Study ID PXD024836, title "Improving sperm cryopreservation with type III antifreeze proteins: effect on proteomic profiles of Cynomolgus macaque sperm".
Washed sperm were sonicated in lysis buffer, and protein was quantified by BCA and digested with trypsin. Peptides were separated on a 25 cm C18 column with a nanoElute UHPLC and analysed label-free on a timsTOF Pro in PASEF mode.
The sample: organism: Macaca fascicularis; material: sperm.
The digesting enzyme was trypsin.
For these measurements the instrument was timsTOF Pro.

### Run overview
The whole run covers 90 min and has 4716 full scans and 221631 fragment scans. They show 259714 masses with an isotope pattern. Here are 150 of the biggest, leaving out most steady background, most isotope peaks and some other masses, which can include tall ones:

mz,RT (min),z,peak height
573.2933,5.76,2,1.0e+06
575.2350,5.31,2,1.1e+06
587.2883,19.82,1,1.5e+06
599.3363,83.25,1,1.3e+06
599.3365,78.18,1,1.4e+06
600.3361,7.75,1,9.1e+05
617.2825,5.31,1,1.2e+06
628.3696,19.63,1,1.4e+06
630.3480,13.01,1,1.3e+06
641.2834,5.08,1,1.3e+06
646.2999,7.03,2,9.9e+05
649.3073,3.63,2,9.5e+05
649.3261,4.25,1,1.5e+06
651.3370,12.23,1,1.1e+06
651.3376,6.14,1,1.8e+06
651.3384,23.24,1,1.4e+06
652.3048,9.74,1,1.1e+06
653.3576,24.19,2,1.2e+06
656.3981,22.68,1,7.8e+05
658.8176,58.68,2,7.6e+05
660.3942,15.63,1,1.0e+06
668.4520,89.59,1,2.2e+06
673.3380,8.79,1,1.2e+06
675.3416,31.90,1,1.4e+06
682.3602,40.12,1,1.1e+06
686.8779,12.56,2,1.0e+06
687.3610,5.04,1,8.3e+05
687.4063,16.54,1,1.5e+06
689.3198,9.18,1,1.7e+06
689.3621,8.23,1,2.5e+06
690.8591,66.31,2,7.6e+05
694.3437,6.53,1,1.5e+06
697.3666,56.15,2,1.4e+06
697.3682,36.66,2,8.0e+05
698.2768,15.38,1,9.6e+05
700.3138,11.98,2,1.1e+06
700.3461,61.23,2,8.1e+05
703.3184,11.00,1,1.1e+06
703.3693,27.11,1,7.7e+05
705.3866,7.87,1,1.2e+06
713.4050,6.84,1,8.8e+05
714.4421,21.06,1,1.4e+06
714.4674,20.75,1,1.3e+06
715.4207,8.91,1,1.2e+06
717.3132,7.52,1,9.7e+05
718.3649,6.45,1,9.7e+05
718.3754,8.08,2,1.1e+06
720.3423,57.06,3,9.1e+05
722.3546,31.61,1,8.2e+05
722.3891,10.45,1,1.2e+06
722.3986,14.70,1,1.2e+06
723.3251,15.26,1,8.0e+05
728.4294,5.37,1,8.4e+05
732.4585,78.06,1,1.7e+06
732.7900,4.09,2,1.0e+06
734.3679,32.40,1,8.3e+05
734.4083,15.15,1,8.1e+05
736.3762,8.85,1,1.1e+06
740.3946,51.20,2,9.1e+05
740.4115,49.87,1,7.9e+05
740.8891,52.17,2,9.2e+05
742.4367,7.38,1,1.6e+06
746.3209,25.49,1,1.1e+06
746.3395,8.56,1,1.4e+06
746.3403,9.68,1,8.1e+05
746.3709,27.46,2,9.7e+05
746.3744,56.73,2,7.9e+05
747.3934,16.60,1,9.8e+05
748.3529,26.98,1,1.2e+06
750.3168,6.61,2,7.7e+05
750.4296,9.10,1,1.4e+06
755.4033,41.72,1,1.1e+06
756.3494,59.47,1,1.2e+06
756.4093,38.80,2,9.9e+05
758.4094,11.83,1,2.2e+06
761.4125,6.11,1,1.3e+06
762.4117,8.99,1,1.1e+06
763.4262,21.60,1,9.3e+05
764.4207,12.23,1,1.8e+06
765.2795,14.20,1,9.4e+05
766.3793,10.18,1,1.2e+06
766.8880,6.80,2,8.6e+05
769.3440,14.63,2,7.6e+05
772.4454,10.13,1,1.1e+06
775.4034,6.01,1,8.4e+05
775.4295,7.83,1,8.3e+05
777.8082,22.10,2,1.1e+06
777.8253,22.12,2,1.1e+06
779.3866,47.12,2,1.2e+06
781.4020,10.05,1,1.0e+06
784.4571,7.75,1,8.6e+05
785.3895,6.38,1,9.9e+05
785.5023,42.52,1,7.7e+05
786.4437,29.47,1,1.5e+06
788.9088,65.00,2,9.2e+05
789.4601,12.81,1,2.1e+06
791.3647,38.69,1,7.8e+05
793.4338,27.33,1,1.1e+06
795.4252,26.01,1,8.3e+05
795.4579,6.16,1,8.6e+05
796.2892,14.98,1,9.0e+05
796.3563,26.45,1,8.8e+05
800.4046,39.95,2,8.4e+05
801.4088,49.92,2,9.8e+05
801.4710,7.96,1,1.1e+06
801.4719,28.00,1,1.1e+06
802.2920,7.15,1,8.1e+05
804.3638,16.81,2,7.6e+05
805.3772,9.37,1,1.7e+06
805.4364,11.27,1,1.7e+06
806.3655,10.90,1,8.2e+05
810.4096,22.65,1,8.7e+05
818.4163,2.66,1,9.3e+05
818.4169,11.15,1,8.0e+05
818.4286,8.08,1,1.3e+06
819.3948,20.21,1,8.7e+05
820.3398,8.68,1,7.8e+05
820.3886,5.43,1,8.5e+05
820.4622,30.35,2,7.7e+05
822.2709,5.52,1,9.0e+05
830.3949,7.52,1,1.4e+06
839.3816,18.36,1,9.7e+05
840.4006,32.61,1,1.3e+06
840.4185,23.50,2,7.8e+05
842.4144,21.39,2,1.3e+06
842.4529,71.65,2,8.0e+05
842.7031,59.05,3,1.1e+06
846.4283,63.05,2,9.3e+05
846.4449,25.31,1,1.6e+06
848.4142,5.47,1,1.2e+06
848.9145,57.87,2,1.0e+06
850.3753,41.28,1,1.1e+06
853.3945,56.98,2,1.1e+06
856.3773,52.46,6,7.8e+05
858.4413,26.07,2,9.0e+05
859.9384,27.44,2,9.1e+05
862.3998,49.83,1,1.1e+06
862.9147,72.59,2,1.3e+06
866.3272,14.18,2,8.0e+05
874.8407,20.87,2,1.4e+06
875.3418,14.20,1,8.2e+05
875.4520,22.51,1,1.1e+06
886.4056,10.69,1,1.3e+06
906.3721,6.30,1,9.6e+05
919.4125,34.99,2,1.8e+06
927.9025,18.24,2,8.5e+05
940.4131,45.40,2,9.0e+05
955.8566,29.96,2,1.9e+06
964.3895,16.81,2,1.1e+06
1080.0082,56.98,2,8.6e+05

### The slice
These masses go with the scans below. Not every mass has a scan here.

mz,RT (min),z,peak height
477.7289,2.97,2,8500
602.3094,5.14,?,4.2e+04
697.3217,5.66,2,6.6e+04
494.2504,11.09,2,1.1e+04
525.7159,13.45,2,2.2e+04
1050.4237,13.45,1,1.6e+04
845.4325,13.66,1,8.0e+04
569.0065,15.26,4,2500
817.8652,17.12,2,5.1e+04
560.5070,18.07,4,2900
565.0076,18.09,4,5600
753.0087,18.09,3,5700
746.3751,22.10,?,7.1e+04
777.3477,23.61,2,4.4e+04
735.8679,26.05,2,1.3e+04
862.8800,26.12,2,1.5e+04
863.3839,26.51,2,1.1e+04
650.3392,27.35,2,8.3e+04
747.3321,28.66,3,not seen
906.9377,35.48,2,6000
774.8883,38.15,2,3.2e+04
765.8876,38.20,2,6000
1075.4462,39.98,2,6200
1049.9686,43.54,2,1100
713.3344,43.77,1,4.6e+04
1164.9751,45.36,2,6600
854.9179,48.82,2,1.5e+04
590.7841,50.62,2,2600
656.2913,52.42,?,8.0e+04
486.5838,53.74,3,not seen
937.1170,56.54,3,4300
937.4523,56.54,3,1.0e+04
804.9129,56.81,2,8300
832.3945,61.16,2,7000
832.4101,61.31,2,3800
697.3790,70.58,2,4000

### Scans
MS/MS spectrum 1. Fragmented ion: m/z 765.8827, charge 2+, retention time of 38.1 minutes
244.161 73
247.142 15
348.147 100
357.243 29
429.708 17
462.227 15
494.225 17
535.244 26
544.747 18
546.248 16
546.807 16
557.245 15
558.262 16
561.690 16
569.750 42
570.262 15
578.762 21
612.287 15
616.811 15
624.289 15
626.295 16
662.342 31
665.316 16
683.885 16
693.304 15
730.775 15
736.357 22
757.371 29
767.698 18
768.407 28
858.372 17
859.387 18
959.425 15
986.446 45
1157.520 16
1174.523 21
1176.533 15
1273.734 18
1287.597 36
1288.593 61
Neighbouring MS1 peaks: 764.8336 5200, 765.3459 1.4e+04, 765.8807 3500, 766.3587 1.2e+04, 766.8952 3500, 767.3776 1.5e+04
Top candidate: unidentified

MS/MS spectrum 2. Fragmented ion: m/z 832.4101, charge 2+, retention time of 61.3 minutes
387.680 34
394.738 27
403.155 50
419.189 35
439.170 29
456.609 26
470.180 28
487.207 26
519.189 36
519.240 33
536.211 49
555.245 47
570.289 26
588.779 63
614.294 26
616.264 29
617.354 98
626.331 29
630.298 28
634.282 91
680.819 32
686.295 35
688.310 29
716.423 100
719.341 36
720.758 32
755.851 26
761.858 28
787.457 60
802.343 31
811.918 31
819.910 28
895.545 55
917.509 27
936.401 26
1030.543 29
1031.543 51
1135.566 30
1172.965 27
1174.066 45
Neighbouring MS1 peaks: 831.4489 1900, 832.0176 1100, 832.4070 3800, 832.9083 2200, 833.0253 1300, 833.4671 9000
Top candidate: FDSANVDQAVAGALASK (90%)
Interpreted peaks:
m/z 403.155: b4-H2O
m/z 616.264: b6-H2O
m/z 617.354: y7
m/z 634.282: b6
m/z 716.423: y8
m/z 787.457: y9
m/z 1030.543: y11

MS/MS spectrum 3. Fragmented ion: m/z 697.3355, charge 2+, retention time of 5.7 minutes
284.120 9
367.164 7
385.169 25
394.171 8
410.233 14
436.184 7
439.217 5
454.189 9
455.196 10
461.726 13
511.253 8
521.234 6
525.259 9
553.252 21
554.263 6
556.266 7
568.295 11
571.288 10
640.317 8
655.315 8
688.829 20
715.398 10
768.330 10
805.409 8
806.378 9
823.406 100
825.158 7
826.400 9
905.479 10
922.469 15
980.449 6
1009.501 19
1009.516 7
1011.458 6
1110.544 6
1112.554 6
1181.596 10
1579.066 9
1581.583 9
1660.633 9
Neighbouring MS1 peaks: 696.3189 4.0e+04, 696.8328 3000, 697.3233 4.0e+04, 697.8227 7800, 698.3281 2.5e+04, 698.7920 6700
Top candidate: DPATSVPASGAHQR (99%)
Interpreted peaks:
m/z 284.120: b3
m/z 367.164: b4-H2O
m/z 385.169: b4
m/z 454.189: b5-H2O
m/z 553.252: b6-H2O
m/z 568.295: y5
m/z 655.315: y6
m/z 688.829: prec-NH3^2
m/z 805.409: y8-H2O
m/z 806.378: y8-NH3
m/z 823.406: y8
m/z 826.400: b9
m/z 922.469: y9
m/z 1009.516: y10
m/z 1110.544: y11
m/z 1181.596: y12

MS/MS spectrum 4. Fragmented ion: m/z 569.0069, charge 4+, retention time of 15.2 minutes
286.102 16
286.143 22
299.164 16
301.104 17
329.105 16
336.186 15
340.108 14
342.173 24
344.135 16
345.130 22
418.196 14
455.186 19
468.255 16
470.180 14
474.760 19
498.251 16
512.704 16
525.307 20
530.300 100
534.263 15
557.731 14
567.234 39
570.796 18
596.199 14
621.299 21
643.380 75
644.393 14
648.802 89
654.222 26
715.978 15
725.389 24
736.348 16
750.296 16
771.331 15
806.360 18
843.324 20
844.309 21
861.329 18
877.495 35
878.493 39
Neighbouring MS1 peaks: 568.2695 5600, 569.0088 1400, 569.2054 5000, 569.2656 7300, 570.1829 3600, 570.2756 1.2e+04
Top candidate: QM[+15.9949]EKDETVGDC[+57.0215]SPHIANIGR (60%)
Interpreted peaks:
m/z 530.300: y5
m/z 643.380: y6
m/z 648.802: y12^2
m/z 861.329: b7-NH3
m/z 877.495: y8
m/z 878.493: y8 isotope

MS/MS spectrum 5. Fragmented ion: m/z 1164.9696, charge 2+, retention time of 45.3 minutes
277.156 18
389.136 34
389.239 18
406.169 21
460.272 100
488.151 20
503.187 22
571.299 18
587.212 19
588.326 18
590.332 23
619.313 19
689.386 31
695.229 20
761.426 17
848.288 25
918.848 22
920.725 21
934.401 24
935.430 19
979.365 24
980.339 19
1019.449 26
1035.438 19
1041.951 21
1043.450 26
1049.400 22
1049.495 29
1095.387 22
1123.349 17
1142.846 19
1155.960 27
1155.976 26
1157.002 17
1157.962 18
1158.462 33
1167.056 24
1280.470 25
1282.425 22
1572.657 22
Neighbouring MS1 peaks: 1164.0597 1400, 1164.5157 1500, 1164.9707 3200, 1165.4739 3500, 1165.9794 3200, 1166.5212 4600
Top candidate: DMSEEMQQDSVEC[+57.0215]ATQALEK (70%)
Interpreted peaks:
m/z 389.239: y3
m/z 460.272: y4
m/z 571.299: y5-NH3
m/z 588.326: y5
m/z 689.386: y6
m/z 979.365: b8
m/z 1041.951: y18^2
m/z 1049.495: y9
m/z 1155.976: prec-H2O^2
m/z 1280.470: b11

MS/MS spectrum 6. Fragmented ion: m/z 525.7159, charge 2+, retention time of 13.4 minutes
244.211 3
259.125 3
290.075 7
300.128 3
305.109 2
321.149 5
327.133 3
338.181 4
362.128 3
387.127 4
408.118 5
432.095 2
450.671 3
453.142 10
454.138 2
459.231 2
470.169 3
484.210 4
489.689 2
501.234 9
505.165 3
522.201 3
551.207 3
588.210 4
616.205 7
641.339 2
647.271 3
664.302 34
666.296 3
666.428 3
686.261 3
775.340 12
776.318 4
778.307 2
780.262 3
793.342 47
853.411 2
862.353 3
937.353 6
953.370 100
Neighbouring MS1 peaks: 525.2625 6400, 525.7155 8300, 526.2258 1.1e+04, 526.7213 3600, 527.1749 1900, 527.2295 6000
Top candidate: PC[+57.0215]EYYYR (98%)
Interpreted peaks:
m/z 290.075: int(C[+57.0215]E)
m/z 321.149: y2-NH3
m/z 327.133: int(YY)
m/z 338.181: y2
m/z 387.127: b3
m/z 453.142: int(C[+57.0215]EY)
m/z 484.210: y3-NH3
m/z 501.234: y3
m/z 647.271: y4-NH3
m/z 664.302: y4
m/z 775.340: y5-H2O
m/z 776.318: y5-NH3
m/z 793.342: y5
m/z 953.370: y6

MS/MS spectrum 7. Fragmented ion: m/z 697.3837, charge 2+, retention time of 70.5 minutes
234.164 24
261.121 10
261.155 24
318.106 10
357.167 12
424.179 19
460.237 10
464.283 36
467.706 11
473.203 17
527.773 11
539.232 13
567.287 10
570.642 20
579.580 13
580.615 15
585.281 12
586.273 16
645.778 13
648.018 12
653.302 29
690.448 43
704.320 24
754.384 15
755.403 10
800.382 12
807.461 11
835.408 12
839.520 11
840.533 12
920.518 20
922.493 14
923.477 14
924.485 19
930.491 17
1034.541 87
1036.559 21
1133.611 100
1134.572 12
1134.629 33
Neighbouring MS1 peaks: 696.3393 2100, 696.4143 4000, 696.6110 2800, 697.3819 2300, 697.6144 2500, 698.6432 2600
Top candidate: FIVDNDILFLGK (70%)
Interpreted peaks:
m/z 261.155: b2
m/z 464.283: y4
m/z 690.448: y6
m/z 704.320: b6
m/z 800.382: b7-NH3
m/z 930.491: b8
m/z 1034.541: y9
m/z 1133.611: y10

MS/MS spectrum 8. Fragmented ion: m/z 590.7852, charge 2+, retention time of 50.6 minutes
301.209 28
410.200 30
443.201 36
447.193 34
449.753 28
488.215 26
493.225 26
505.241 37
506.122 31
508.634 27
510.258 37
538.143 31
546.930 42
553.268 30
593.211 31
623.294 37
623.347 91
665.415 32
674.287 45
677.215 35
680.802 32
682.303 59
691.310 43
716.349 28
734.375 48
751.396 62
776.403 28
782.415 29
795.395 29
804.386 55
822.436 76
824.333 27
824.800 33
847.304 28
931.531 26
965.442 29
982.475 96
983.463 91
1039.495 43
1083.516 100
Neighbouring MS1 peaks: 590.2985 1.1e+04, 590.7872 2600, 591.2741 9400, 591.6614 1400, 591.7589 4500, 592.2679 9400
Top candidate: PTC[+57.0215]AQLFTSR (99%)
Interpreted peaks:
m/z 493.225: y4-NH3
m/z 510.258: y4
m/z 623.347: y5
m/z 734.375: y6-NH3
m/z 751.396: y6
m/z 822.436: y7
m/z 965.442: y8-NH3
m/z 982.475: y8
m/z 1083.516: y9

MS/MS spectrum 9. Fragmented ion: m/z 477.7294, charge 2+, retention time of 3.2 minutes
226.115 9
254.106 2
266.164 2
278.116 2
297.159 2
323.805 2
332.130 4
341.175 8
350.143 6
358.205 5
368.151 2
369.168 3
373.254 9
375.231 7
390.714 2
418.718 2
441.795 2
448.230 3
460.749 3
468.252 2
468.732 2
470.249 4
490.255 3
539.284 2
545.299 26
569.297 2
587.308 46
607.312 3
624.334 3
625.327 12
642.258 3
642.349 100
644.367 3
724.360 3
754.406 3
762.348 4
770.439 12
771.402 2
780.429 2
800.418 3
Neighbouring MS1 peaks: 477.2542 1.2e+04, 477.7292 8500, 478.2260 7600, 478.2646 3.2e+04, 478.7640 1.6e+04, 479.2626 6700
Top candidate: ETHPDSLR (99%)
Interpreted peaks:
m/z 350.143: b3-H2O
m/z 358.205: y3-NH3
m/z 368.151: b3
m/z 375.231: y3
m/z 490.255: y4
m/z 569.297: y5-H2O
m/z 587.308: y5
m/z 724.360: y6
Likely co-fragmented peptide: ANKPGDVVR, 2+, precursor 478.26. Ions: y3 373.254, b5 468.252, y5 545.299, y6 642.349, y7 770.439

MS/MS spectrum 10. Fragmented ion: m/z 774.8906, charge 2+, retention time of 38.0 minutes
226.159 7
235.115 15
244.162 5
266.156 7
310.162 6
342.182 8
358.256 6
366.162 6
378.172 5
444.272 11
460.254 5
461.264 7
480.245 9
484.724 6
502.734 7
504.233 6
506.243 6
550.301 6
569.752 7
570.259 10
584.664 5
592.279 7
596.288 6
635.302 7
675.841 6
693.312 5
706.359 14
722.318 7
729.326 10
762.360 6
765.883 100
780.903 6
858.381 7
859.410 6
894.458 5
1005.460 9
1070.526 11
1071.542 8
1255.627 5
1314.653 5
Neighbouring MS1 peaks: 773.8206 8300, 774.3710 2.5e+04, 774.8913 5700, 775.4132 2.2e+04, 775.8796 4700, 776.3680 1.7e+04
Top candidate: HPMLYSFQTSLPK (99%)
Interpreted peaks:
m/z 235.115: b2
m/z 244.162: y2
m/z 444.272: y4
m/z 706.359: y12^2
m/z 729.326: b6
m/z 765.883: prec-H2O^2
m/z 858.381: b7-H2O
m/z 1070.526: y9
m/z 1314.653: y11

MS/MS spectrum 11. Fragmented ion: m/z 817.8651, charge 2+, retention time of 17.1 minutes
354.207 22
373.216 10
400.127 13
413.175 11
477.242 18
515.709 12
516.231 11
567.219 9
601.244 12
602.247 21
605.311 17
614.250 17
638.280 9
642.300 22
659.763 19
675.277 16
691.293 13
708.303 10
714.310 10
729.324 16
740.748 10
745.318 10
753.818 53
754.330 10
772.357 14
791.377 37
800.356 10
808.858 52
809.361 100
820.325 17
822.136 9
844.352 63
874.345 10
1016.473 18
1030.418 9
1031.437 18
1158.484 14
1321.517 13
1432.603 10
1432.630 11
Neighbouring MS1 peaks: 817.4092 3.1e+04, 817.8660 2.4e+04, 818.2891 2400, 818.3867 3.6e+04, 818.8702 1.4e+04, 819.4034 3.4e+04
Top candidate: KPQC[+57.0215]QSDWQC[+57.0215]LGK (99%)
Interpreted peaks:
m/z 354.207: b3
m/z 477.242: y4
m/z 515.709: b8^2
m/z 605.311: y5
m/z 642.300: b5
m/z 659.763: b10^2
m/z 729.324: b6
m/z 753.818: y12^2
m/z 791.377: y6
m/z 808.858: prec-H2O^2
m/z 809.361: prec-NH3^2
m/z 844.352: b7
m/z 1030.418: b8
m/z 1158.484: b9

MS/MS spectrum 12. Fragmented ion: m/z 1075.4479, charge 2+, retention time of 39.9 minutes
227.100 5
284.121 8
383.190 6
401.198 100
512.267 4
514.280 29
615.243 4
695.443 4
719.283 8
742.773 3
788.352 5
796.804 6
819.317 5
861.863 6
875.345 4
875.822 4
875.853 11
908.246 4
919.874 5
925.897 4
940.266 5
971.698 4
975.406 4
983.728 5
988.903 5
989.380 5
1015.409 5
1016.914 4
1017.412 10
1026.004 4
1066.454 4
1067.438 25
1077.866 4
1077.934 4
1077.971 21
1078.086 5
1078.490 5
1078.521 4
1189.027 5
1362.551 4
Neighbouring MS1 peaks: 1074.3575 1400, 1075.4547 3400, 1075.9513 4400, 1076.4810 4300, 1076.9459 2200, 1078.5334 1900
Top candidate: AELIC[+57.0215]C[+57.0215]NHSNYC[+57.0215]NLPEGV (90%)
Interpreted peaks:
m/z 227.100: int(PE)
m/z 284.121: int(PEG)
m/z 383.190: y4-H2O
m/z 401.198: y4
m/z 514.280: y5
m/z 788.352: y7
m/z 875.345: b14^2
m/z 975.406: y16^2
m/z 1016.914: b17^2
m/z 1066.454: prec-H2O^2
m/z 1067.438: b9-H2O
m/z 1362.551: b11

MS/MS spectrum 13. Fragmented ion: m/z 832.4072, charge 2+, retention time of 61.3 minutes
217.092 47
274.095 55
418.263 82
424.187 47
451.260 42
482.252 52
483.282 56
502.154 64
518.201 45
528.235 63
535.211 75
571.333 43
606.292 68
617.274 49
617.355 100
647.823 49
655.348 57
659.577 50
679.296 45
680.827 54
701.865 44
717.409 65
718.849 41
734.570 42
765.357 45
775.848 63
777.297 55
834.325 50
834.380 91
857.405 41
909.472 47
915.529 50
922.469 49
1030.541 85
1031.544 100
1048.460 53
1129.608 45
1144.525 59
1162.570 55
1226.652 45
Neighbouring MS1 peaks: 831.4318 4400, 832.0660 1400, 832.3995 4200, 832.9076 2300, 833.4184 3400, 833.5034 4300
Top candidate: FDSANVDQAVAGALASK (80%)
Interpreted peaks:
m/z 418.263: y4
m/z 535.211: b5
m/z 617.355: y7
m/z 915.529: y10
m/z 1030.541: y11
m/z 1031.544: y11 isotope
m/z 1129.608: y12

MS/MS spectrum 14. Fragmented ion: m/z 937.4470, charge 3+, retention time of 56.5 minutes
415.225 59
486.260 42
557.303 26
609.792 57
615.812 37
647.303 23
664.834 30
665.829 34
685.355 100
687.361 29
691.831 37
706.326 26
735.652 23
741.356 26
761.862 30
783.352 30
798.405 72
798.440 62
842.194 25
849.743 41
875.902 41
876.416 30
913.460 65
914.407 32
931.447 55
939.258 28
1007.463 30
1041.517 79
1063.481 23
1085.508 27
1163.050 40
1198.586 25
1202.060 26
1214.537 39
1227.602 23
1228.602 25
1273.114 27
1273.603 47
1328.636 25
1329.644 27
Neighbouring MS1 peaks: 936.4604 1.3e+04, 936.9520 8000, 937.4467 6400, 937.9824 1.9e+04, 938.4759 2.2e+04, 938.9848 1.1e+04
Top candidate: no peptide assigned

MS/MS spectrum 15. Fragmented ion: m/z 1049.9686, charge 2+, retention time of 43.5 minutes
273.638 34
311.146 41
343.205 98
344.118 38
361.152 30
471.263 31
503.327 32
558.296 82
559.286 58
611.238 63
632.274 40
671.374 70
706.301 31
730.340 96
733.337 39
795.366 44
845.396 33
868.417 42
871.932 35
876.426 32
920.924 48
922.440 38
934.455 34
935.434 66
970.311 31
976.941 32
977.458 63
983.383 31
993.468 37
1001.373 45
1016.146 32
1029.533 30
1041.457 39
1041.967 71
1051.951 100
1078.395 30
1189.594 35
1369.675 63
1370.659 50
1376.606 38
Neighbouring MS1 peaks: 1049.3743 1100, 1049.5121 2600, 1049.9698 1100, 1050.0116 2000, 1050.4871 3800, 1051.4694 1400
Top candidate: C[+57.0215]VTSYLADC[+57.0215]ETQLSQAPR (90%)
Interpreted peaks:
m/z 343.205: y3
m/z 361.152: b3
m/z 471.263: y4
m/z 558.296: y5
m/z 611.238: b5
m/z 671.374: y6
m/z 795.366: b7
m/z 1029.533: y9
m/z 1041.457: prec-NH3^2
m/z 1041.967: prec-NH3^2 isotope

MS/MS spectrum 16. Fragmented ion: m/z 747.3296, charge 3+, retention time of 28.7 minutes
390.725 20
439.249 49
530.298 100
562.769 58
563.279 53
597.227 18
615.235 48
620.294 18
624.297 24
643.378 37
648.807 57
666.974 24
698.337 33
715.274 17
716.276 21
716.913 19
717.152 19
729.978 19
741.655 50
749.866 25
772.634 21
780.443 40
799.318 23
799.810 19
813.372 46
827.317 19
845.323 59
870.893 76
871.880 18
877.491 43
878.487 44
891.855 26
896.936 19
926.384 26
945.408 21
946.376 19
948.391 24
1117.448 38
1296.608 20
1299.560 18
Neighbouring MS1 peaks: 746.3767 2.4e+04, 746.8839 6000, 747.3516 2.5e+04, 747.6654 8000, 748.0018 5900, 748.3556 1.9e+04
Top candidate: [-17.0265]-QMEKDETVGDC[+57.0215]SPHIANIGR (99%)
Interpreted peaks:
m/z 390.725: y7^2
m/z 439.249: y8^2
m/z 530.298: y5
m/z 562.769: y10^2
m/z 597.227: b5-H2O
m/z 615.235: b5
m/z 620.294: y11^2
m/z 643.378: y6
m/z 648.807: y12^2
m/z 698.337: y13^2
m/z 741.655: prec-NH3^3
m/z 780.443: y7
m/z 799.318: b14^2
m/z 813.372: y15^2
m/z 827.317: b7-H2O
m/z 845.323: b7
m/z 870.893: y16^2
m/z 877.491: y8
m/z 878.487: y8 isotope
m/z 926.384: b8-H2O
m/z 948.391: b17^2
m/z 1296.608: y12

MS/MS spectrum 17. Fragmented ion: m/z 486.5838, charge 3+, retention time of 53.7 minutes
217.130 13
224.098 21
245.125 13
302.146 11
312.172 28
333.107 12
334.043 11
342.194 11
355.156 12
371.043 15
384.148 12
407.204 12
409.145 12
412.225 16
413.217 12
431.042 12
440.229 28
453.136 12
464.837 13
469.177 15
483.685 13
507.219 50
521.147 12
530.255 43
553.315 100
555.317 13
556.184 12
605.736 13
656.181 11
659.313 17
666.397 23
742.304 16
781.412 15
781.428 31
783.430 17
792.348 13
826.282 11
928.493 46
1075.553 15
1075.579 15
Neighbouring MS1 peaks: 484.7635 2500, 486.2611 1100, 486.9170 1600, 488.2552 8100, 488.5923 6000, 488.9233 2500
Top candidate: PSTPFFDLLQHR (99%)
Interpreted peaks:
m/z 217.130: int(PF-CO)
m/z 245.125: int(PF)
m/z 312.172: y2
m/z 440.229: y3
m/z 507.219: int(PFFD)
m/z 530.255: b5
m/z 553.315: y4
m/z 659.313: b6-H2O
m/z 666.397: y5
m/z 781.428: y6
m/z 792.348: b7
m/z 928.493: y7
m/z 1075.553: y8

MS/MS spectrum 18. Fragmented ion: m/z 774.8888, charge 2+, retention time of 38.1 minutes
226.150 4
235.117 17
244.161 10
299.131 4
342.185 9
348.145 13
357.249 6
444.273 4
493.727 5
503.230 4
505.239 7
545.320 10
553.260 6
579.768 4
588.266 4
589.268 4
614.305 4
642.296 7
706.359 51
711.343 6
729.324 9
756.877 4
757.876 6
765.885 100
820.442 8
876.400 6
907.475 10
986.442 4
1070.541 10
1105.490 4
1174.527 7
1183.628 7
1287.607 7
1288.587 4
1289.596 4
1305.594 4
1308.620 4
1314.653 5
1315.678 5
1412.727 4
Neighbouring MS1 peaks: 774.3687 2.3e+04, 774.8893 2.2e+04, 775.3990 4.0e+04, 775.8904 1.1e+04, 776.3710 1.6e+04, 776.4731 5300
Same precursor as scan 10 and at about the same time. The peaks in common include scan 10's b2, b6, y2, y4, y9, y11 and y12^2.
Top candidate: HPMLYSFQTSLPK (99%)
Interpreted peaks:
m/z 226.150: y2-H2O
m/z 235.117: b2
m/z 244.161: y2
m/z 348.145: b3-H2O
m/z 357.249: y3
m/z 444.273: y4
m/z 493.727: b8-H2O^2
m/z 505.239: int(PMLY)
m/z 545.320: y5
m/z 553.260: b9^2
m/z 588.266: b10-NH3^2
m/z 614.305: a5
m/z 642.296: b5
m/z 706.359: y12^2
m/z 729.324: b6
m/z 765.885: prec-H2O^2
m/z 820.442: y7
m/z 876.400: b7
m/z 907.475: y8
m/z 986.442: b8-H2O
m/z 1070.541: y9
m/z 1105.490: b9
m/z 1174.527: b10-H2O
m/z 1183.628: y10
m/z 1287.607: b11-H2O
m/z 1288.587: b11-NH3
m/z 1289.596: b11-NH3 isotope
m/z 1305.594: b11
m/z 1314.653: y11

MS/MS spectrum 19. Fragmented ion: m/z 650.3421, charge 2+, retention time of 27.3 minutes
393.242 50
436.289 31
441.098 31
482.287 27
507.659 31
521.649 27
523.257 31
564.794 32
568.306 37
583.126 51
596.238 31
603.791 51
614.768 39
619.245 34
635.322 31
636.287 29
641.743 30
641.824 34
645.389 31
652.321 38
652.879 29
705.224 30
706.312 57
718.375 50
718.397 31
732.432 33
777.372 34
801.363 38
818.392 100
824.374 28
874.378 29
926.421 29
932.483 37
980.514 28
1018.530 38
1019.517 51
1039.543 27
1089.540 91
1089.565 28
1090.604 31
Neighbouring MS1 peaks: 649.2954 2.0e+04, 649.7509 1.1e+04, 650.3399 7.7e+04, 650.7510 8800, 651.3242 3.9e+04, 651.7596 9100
Top candidate: PLASLLNNTDNK (60%)
Interpreted peaks:
m/z 641.824: prec-NH3^2
m/z 801.363: y7-NH3
m/z 818.392: y7
m/z 1018.530: y9
m/z 1039.543: b10
m/z 1089.565: y10

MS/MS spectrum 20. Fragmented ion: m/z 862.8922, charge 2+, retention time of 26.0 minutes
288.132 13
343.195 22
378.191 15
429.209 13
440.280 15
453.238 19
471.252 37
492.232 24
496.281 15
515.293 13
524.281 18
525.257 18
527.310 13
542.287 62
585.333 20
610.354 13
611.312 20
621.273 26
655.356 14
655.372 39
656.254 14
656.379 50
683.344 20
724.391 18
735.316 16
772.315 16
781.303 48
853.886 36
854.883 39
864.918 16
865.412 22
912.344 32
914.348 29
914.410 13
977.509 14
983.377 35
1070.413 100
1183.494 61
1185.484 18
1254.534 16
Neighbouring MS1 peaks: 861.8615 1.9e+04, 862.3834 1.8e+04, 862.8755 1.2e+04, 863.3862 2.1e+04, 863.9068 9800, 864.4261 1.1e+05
Top candidate: IAASQAISAMC[+57.0215]ENSGSK (99%)
Interpreted peaks:
m/z 343.195: b4
m/z 378.191: y4
m/z 453.238: b5-H2O
m/z 471.252: b5
m/z 492.232: y5
m/z 524.281: b6-H2O
m/z 525.257: b6-NH3
m/z 542.287: b6
m/z 621.273: y6
m/z 655.372: b7
m/z 724.391: b8-H2O
m/z 735.316: y14^2
m/z 781.303: y7
m/z 853.886: prec-H2O^2
m/z 912.344: y8
m/z 983.377: y9
m/z 1070.413: y10
m/z 1183.494: y11
m/z 1254.534: y12

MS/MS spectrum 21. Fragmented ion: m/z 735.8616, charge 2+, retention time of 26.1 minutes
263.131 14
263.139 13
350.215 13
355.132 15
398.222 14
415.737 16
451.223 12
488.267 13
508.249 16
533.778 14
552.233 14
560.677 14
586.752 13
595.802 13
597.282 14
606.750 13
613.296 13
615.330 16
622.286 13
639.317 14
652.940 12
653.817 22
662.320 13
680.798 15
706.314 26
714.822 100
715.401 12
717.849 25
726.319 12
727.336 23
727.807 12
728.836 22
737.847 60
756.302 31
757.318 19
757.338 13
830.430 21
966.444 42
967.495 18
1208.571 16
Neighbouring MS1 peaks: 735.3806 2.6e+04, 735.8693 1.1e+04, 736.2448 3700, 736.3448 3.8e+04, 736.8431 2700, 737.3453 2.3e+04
Top candidate: DSTTVHDPINKPF (99%)
Interpreted peaks:
m/z 263.139: y2
m/z 533.778: y9^2
m/z 715.401: y6
m/z 727.336: prec-NH3^2
m/z 756.302: b7
m/z 830.430: y7
m/z 966.444: b9
m/z 967.495: y8
m/z 1208.571: b11

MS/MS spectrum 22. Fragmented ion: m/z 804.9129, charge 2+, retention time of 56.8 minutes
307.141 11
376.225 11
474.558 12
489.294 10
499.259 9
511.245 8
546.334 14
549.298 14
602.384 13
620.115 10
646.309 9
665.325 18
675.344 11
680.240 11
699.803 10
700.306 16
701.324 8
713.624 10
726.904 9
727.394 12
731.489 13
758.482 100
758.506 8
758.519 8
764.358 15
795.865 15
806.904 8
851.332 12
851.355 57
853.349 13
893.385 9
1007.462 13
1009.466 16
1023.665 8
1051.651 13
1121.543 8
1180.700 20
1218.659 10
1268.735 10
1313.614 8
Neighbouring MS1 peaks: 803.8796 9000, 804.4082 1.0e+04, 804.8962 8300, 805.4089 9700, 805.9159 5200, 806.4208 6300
Top candidate: LVYLLRPPVESYC[+57.0215] (60%)
Interpreted peaks:
m/z 376.225: b3
m/z 489.294: b4
m/z 546.334: int(YLLR)
m/z 602.384: b5
m/z 758.482: b6
m/z 851.355: y7
m/z 1007.462: y8
m/z 1023.665: a9
m/z 1051.651: b9
m/z 1180.700: b10

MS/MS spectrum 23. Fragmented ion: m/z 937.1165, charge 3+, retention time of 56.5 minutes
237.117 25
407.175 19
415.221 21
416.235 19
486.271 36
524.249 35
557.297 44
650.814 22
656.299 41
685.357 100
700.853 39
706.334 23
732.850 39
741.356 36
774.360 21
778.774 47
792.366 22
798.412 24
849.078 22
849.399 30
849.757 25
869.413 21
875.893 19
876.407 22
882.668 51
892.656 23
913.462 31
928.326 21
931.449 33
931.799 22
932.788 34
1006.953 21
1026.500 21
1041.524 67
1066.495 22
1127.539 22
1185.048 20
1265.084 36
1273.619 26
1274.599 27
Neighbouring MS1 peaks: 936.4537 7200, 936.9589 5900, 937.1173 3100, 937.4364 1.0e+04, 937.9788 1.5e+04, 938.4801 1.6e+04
Top candidate: TYPEWHVATEPVATWQDIQAAGT[-18.0106]QK (35%)
Interpreted peaks:
m/z 237.117: a2
m/z 415.221: y4
m/z 486.271: y5
m/z 557.297: y6
m/z 656.299: b11^2
m/z 685.357: y7
m/z 741.356: b13^2
m/z 798.412: y15^2
m/z 849.078: y23^3
m/z 875.893: b15-H2O^2
m/z 913.462: y9
m/z 931.449: prec-NH3^3
m/z 1041.524: y10

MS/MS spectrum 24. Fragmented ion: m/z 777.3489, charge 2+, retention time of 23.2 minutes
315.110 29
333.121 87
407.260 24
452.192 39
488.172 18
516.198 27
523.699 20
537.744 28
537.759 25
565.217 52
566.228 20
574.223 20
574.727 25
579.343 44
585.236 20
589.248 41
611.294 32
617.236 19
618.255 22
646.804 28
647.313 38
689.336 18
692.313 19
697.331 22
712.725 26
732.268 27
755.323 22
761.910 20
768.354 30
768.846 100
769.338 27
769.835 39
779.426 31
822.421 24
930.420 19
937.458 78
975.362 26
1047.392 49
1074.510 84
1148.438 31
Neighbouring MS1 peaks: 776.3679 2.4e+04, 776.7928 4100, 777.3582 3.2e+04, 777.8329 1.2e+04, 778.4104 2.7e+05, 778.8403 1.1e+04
Top candidate: C[+57.0215]TAFHDNEATFLK (99%)
Interpreted peaks:
m/z 315.110: b3-H2O
m/z 333.121: b3
m/z 407.260: y3
m/z 488.172: b8^2
m/z 523.699: b9^2
m/z 537.759: y9^2
m/z 565.217: b10-H2O^2
m/z 574.223: b10^2
m/z 574.727: b10^2 isotope
m/z 579.343: y5
m/z 589.248: a5
m/z 611.294: y10^2
m/z 617.236: b5
m/z 646.804: y11^2
m/z 697.331: y12^2
m/z 732.268: b6
m/z 768.354: prec-H2O^2
m/z 768.846: prec-NH3^2
m/z 822.421: y7
m/z 937.458: y8
m/z 975.362: b8
m/z 1074.510: y9

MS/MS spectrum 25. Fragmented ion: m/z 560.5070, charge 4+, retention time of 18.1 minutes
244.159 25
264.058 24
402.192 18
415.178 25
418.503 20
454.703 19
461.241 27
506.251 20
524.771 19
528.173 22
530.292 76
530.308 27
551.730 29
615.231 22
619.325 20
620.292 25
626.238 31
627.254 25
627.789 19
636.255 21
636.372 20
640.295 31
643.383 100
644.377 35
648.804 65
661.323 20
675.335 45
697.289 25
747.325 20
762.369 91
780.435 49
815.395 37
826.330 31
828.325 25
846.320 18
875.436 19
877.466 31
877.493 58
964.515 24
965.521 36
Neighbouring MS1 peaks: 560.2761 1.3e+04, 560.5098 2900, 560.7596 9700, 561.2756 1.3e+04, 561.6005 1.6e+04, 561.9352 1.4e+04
Top candidate: QMEKDET[-18.0106]VGDC[+57.0215]SPHIANIGR (15%) / QMEKDE[-18.0106]TVGDC[+57.0215]SPHIANIGR (10%) / QMEKD[-18.0106]ETVGDC[+57.0215]SPHIANIGR (5%) / QME[-18.0106]KDETVGDC[+57.0215]SPHIANIGR (5%)
Interpreted peaks under the best match:
m/z 620.292: y11^2
m/z 640.295: y12-NH3^2
m/z 643.383: y6
m/z 648.804: y12^2
m/z 780.435: y7
m/z 826.330: b7-H2O
m/z 877.493: y8
m/z 964.515: y9

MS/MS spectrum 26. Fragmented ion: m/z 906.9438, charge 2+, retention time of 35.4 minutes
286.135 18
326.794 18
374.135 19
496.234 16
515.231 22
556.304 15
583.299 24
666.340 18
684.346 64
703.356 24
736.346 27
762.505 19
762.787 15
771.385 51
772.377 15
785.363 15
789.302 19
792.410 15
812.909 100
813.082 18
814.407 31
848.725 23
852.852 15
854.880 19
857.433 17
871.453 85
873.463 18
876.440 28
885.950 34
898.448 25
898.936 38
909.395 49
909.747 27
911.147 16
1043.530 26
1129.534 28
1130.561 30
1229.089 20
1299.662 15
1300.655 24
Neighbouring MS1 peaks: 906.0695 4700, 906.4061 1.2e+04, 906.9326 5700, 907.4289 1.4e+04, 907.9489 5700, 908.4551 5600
Top candidate: TSPVEGLSGNPADLEK[+43.0058]R (35%)
Interpreted peaks:
m/z 286.135: b3
m/z 496.234: b5-H2O
m/z 583.299: int(PVEGLS)
m/z 666.340: b7-H2O
m/z 684.346: b7
m/z 703.356: y5
m/z 771.385: b8
m/z 812.909: y15^2
m/z 871.453: y7
m/z 898.448: prec-NH3^2
m/z 1129.534: y10
m/z 1299.662: y12
m/z 1300.655: y12 isotope

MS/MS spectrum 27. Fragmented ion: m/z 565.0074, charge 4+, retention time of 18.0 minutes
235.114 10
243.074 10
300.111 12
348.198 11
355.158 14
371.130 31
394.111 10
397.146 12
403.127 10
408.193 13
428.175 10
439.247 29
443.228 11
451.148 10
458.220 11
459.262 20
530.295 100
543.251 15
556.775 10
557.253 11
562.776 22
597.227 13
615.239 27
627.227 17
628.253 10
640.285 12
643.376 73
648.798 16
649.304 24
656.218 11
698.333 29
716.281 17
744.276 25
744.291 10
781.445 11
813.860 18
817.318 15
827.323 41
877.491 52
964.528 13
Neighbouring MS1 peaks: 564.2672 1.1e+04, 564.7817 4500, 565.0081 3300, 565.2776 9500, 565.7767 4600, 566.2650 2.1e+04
Relative to scan 16, the neutral mass is about 17.03 Da heavier. Recurring here: scan 16's y5, y6, y8, y8^2, y10^2, y12^2 and y13^2.
Top candidate: QMEKDETVGDC[+57.0215]SPHIANIGR (90%)
Interpreted peaks:
m/z 235.114: int(PH)
m/z 243.074: b2-NH3
m/z 348.198: int(PHI)
m/z 371.130: b3-H2O
m/z 439.247: y8^2
m/z 459.262: y4
m/z 530.295: y5
m/z 562.776: y10^2
m/z 615.239: b5-NH3
m/z 640.285: y12-NH3^2
m/z 643.376: y6
m/z 648.798: y12^2
m/z 649.304: y12^2 isotope
m/z 698.333: y13^2
m/z 744.291: b6-NH3
m/z 877.491: y8
m/z 964.528: y9

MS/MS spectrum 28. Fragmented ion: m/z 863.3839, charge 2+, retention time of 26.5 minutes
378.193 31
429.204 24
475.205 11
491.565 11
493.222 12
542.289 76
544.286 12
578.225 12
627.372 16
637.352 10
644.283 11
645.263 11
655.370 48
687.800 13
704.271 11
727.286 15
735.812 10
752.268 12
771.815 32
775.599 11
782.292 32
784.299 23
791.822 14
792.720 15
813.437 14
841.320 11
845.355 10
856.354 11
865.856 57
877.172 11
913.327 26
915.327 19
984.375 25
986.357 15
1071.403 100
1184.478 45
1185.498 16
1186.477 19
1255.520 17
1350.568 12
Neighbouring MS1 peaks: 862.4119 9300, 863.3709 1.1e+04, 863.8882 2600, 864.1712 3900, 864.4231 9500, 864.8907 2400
Against scan 20, the neutral mass is about 0.98 Da heavier. Shared peaks include that scan's b6, b7 and y4. Moved by the same mass: that scan's y5 to 493.222, y7 to 782.292, y8 to 913.327, y9 to 984.375, y10 to 1071.403.
Top candidate: IAASQAISAMC[+57.0215]EN[+0.9840]SGSK (98%)
Interpreted peaks:
m/z 378.193: y4
m/z 475.205: y5-H2O
m/z 493.222: y5
m/z 542.289: b6
m/z 637.352: b7-H2O
m/z 655.370: b7
m/z 727.286: y14-NH3^2
m/z 735.812: y14^2
m/z 782.292: y7
m/z 813.437: b9
m/z 913.327: y8
m/z 984.375: y9
m/z 1071.403: y10
m/z 1184.478: y11
m/z 1255.520: y12

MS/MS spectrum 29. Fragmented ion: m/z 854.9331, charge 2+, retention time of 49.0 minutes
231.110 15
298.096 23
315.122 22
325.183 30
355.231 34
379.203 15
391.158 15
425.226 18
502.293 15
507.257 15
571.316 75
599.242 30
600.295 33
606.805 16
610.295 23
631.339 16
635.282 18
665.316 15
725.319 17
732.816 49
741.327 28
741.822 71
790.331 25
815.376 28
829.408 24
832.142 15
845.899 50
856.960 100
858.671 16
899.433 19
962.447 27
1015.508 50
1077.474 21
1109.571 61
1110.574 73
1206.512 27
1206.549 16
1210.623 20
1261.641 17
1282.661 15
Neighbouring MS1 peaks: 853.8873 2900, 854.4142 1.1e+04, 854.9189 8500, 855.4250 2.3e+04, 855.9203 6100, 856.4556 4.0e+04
Top candidate: AQDLATPLAFAHNPSR (70%)
Interpreted peaks:
m/z 298.096: b3-NH3
m/z 315.122: b3
m/z 600.295: b6
m/z 610.295: y5
m/z 899.433: y8
m/z 1109.571: y10
m/z 1110.574: y10 isotope
m/z 1210.623: y11

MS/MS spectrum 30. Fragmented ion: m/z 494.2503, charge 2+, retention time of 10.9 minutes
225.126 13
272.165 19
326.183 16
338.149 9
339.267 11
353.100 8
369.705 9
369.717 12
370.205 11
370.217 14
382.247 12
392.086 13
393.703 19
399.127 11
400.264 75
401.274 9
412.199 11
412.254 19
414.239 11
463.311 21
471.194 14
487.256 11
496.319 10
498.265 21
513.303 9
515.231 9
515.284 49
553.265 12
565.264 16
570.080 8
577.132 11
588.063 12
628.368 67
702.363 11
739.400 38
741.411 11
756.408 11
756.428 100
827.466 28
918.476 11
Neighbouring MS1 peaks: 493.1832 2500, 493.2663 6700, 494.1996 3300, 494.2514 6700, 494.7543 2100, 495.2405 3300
Top candidate: C[+57.0215]AQIDKPR (99%)
Interpreted peaks:
m/z 272.165: y2
m/z 369.717: y6-H2O^2
m/z 370.205: y6-NH3^2
m/z 400.264: y3
m/z 414.239: y7^2
m/z 498.265: y4-NH3
m/z 515.284: y4
m/z 628.368: y5
m/z 739.400: y6-NH3
m/z 756.428: y6
m/z 827.466: y7

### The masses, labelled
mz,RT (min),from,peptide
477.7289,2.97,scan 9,ETHPDSLR
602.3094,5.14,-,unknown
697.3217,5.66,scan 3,DPATSVPASGAHQR
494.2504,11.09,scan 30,C[+57.0215]AQIDKPR
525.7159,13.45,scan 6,PC[+57.0215]EYYYR
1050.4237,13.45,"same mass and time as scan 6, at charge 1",PC[+57.0215]EYYYR
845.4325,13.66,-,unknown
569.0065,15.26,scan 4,QM[+15.9949]EKDETVGDC[+57.0215]SPHIANIGR (uncertain)
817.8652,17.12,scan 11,KPQC[+57.0215]QSDWQC[+57.0215]LGK
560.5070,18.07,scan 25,QMEKDET[-18.0106]VGDC[+57.0215]SPHIANIGR (only a guess)
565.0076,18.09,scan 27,QMEKDETVGDC[+57.0215]SPHIANIGR
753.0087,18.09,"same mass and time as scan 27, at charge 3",QMEKDETVGDC[+57.0215]SPHIANIGR
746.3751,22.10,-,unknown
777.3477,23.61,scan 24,C[+57.0215]TAFHDNEATFLK
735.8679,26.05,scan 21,DSTTVHDPINKPF
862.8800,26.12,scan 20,IAASQAISAMC[+57.0215]ENSGSK
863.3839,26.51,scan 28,IAASQAISAMC[+57.0215]EN[+0.9840]SGSK
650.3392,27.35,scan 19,PLASLLNNTDNK (uncertain)
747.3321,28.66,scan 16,[-17.0265]-QMEKDETVGDC[+57.0215]SPHIANIGR
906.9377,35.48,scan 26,TSPVEGLSGNPADLEK[+43.0058]R (only a guess)
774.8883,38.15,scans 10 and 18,HPMLYSFQTSLPK
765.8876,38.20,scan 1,unknown
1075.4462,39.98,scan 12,AELIC[+57.0215]C[+57.0215]NHSNYC[+57.0215]NLPEGV
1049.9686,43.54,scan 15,C[+57.0215]VTSYLADC[+57.0215]ETQLSQAPR
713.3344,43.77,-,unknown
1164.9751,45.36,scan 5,DMSEEMQQDSVEC[+57.0215]ATQALEK (uncertain)
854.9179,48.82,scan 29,AQDLATPLAFAHNPSR (uncertain)
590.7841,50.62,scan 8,PTC[+57.0215]AQLFTSR
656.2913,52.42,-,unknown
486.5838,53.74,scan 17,PSTPFFDLLQHR
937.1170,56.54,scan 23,TYPEWHVATEPVATWQDIQAAGT[-18.0106]QK (only a guess)
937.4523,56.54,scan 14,unknown
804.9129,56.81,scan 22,LVYLLRPPVESYC[+57.0215] (uncertain)
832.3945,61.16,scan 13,FDSANVDQAVAGALASK (uncertain)
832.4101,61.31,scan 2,FDSANVDQAVAGALASK
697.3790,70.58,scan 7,FIVDNDILFLGK (uncertain)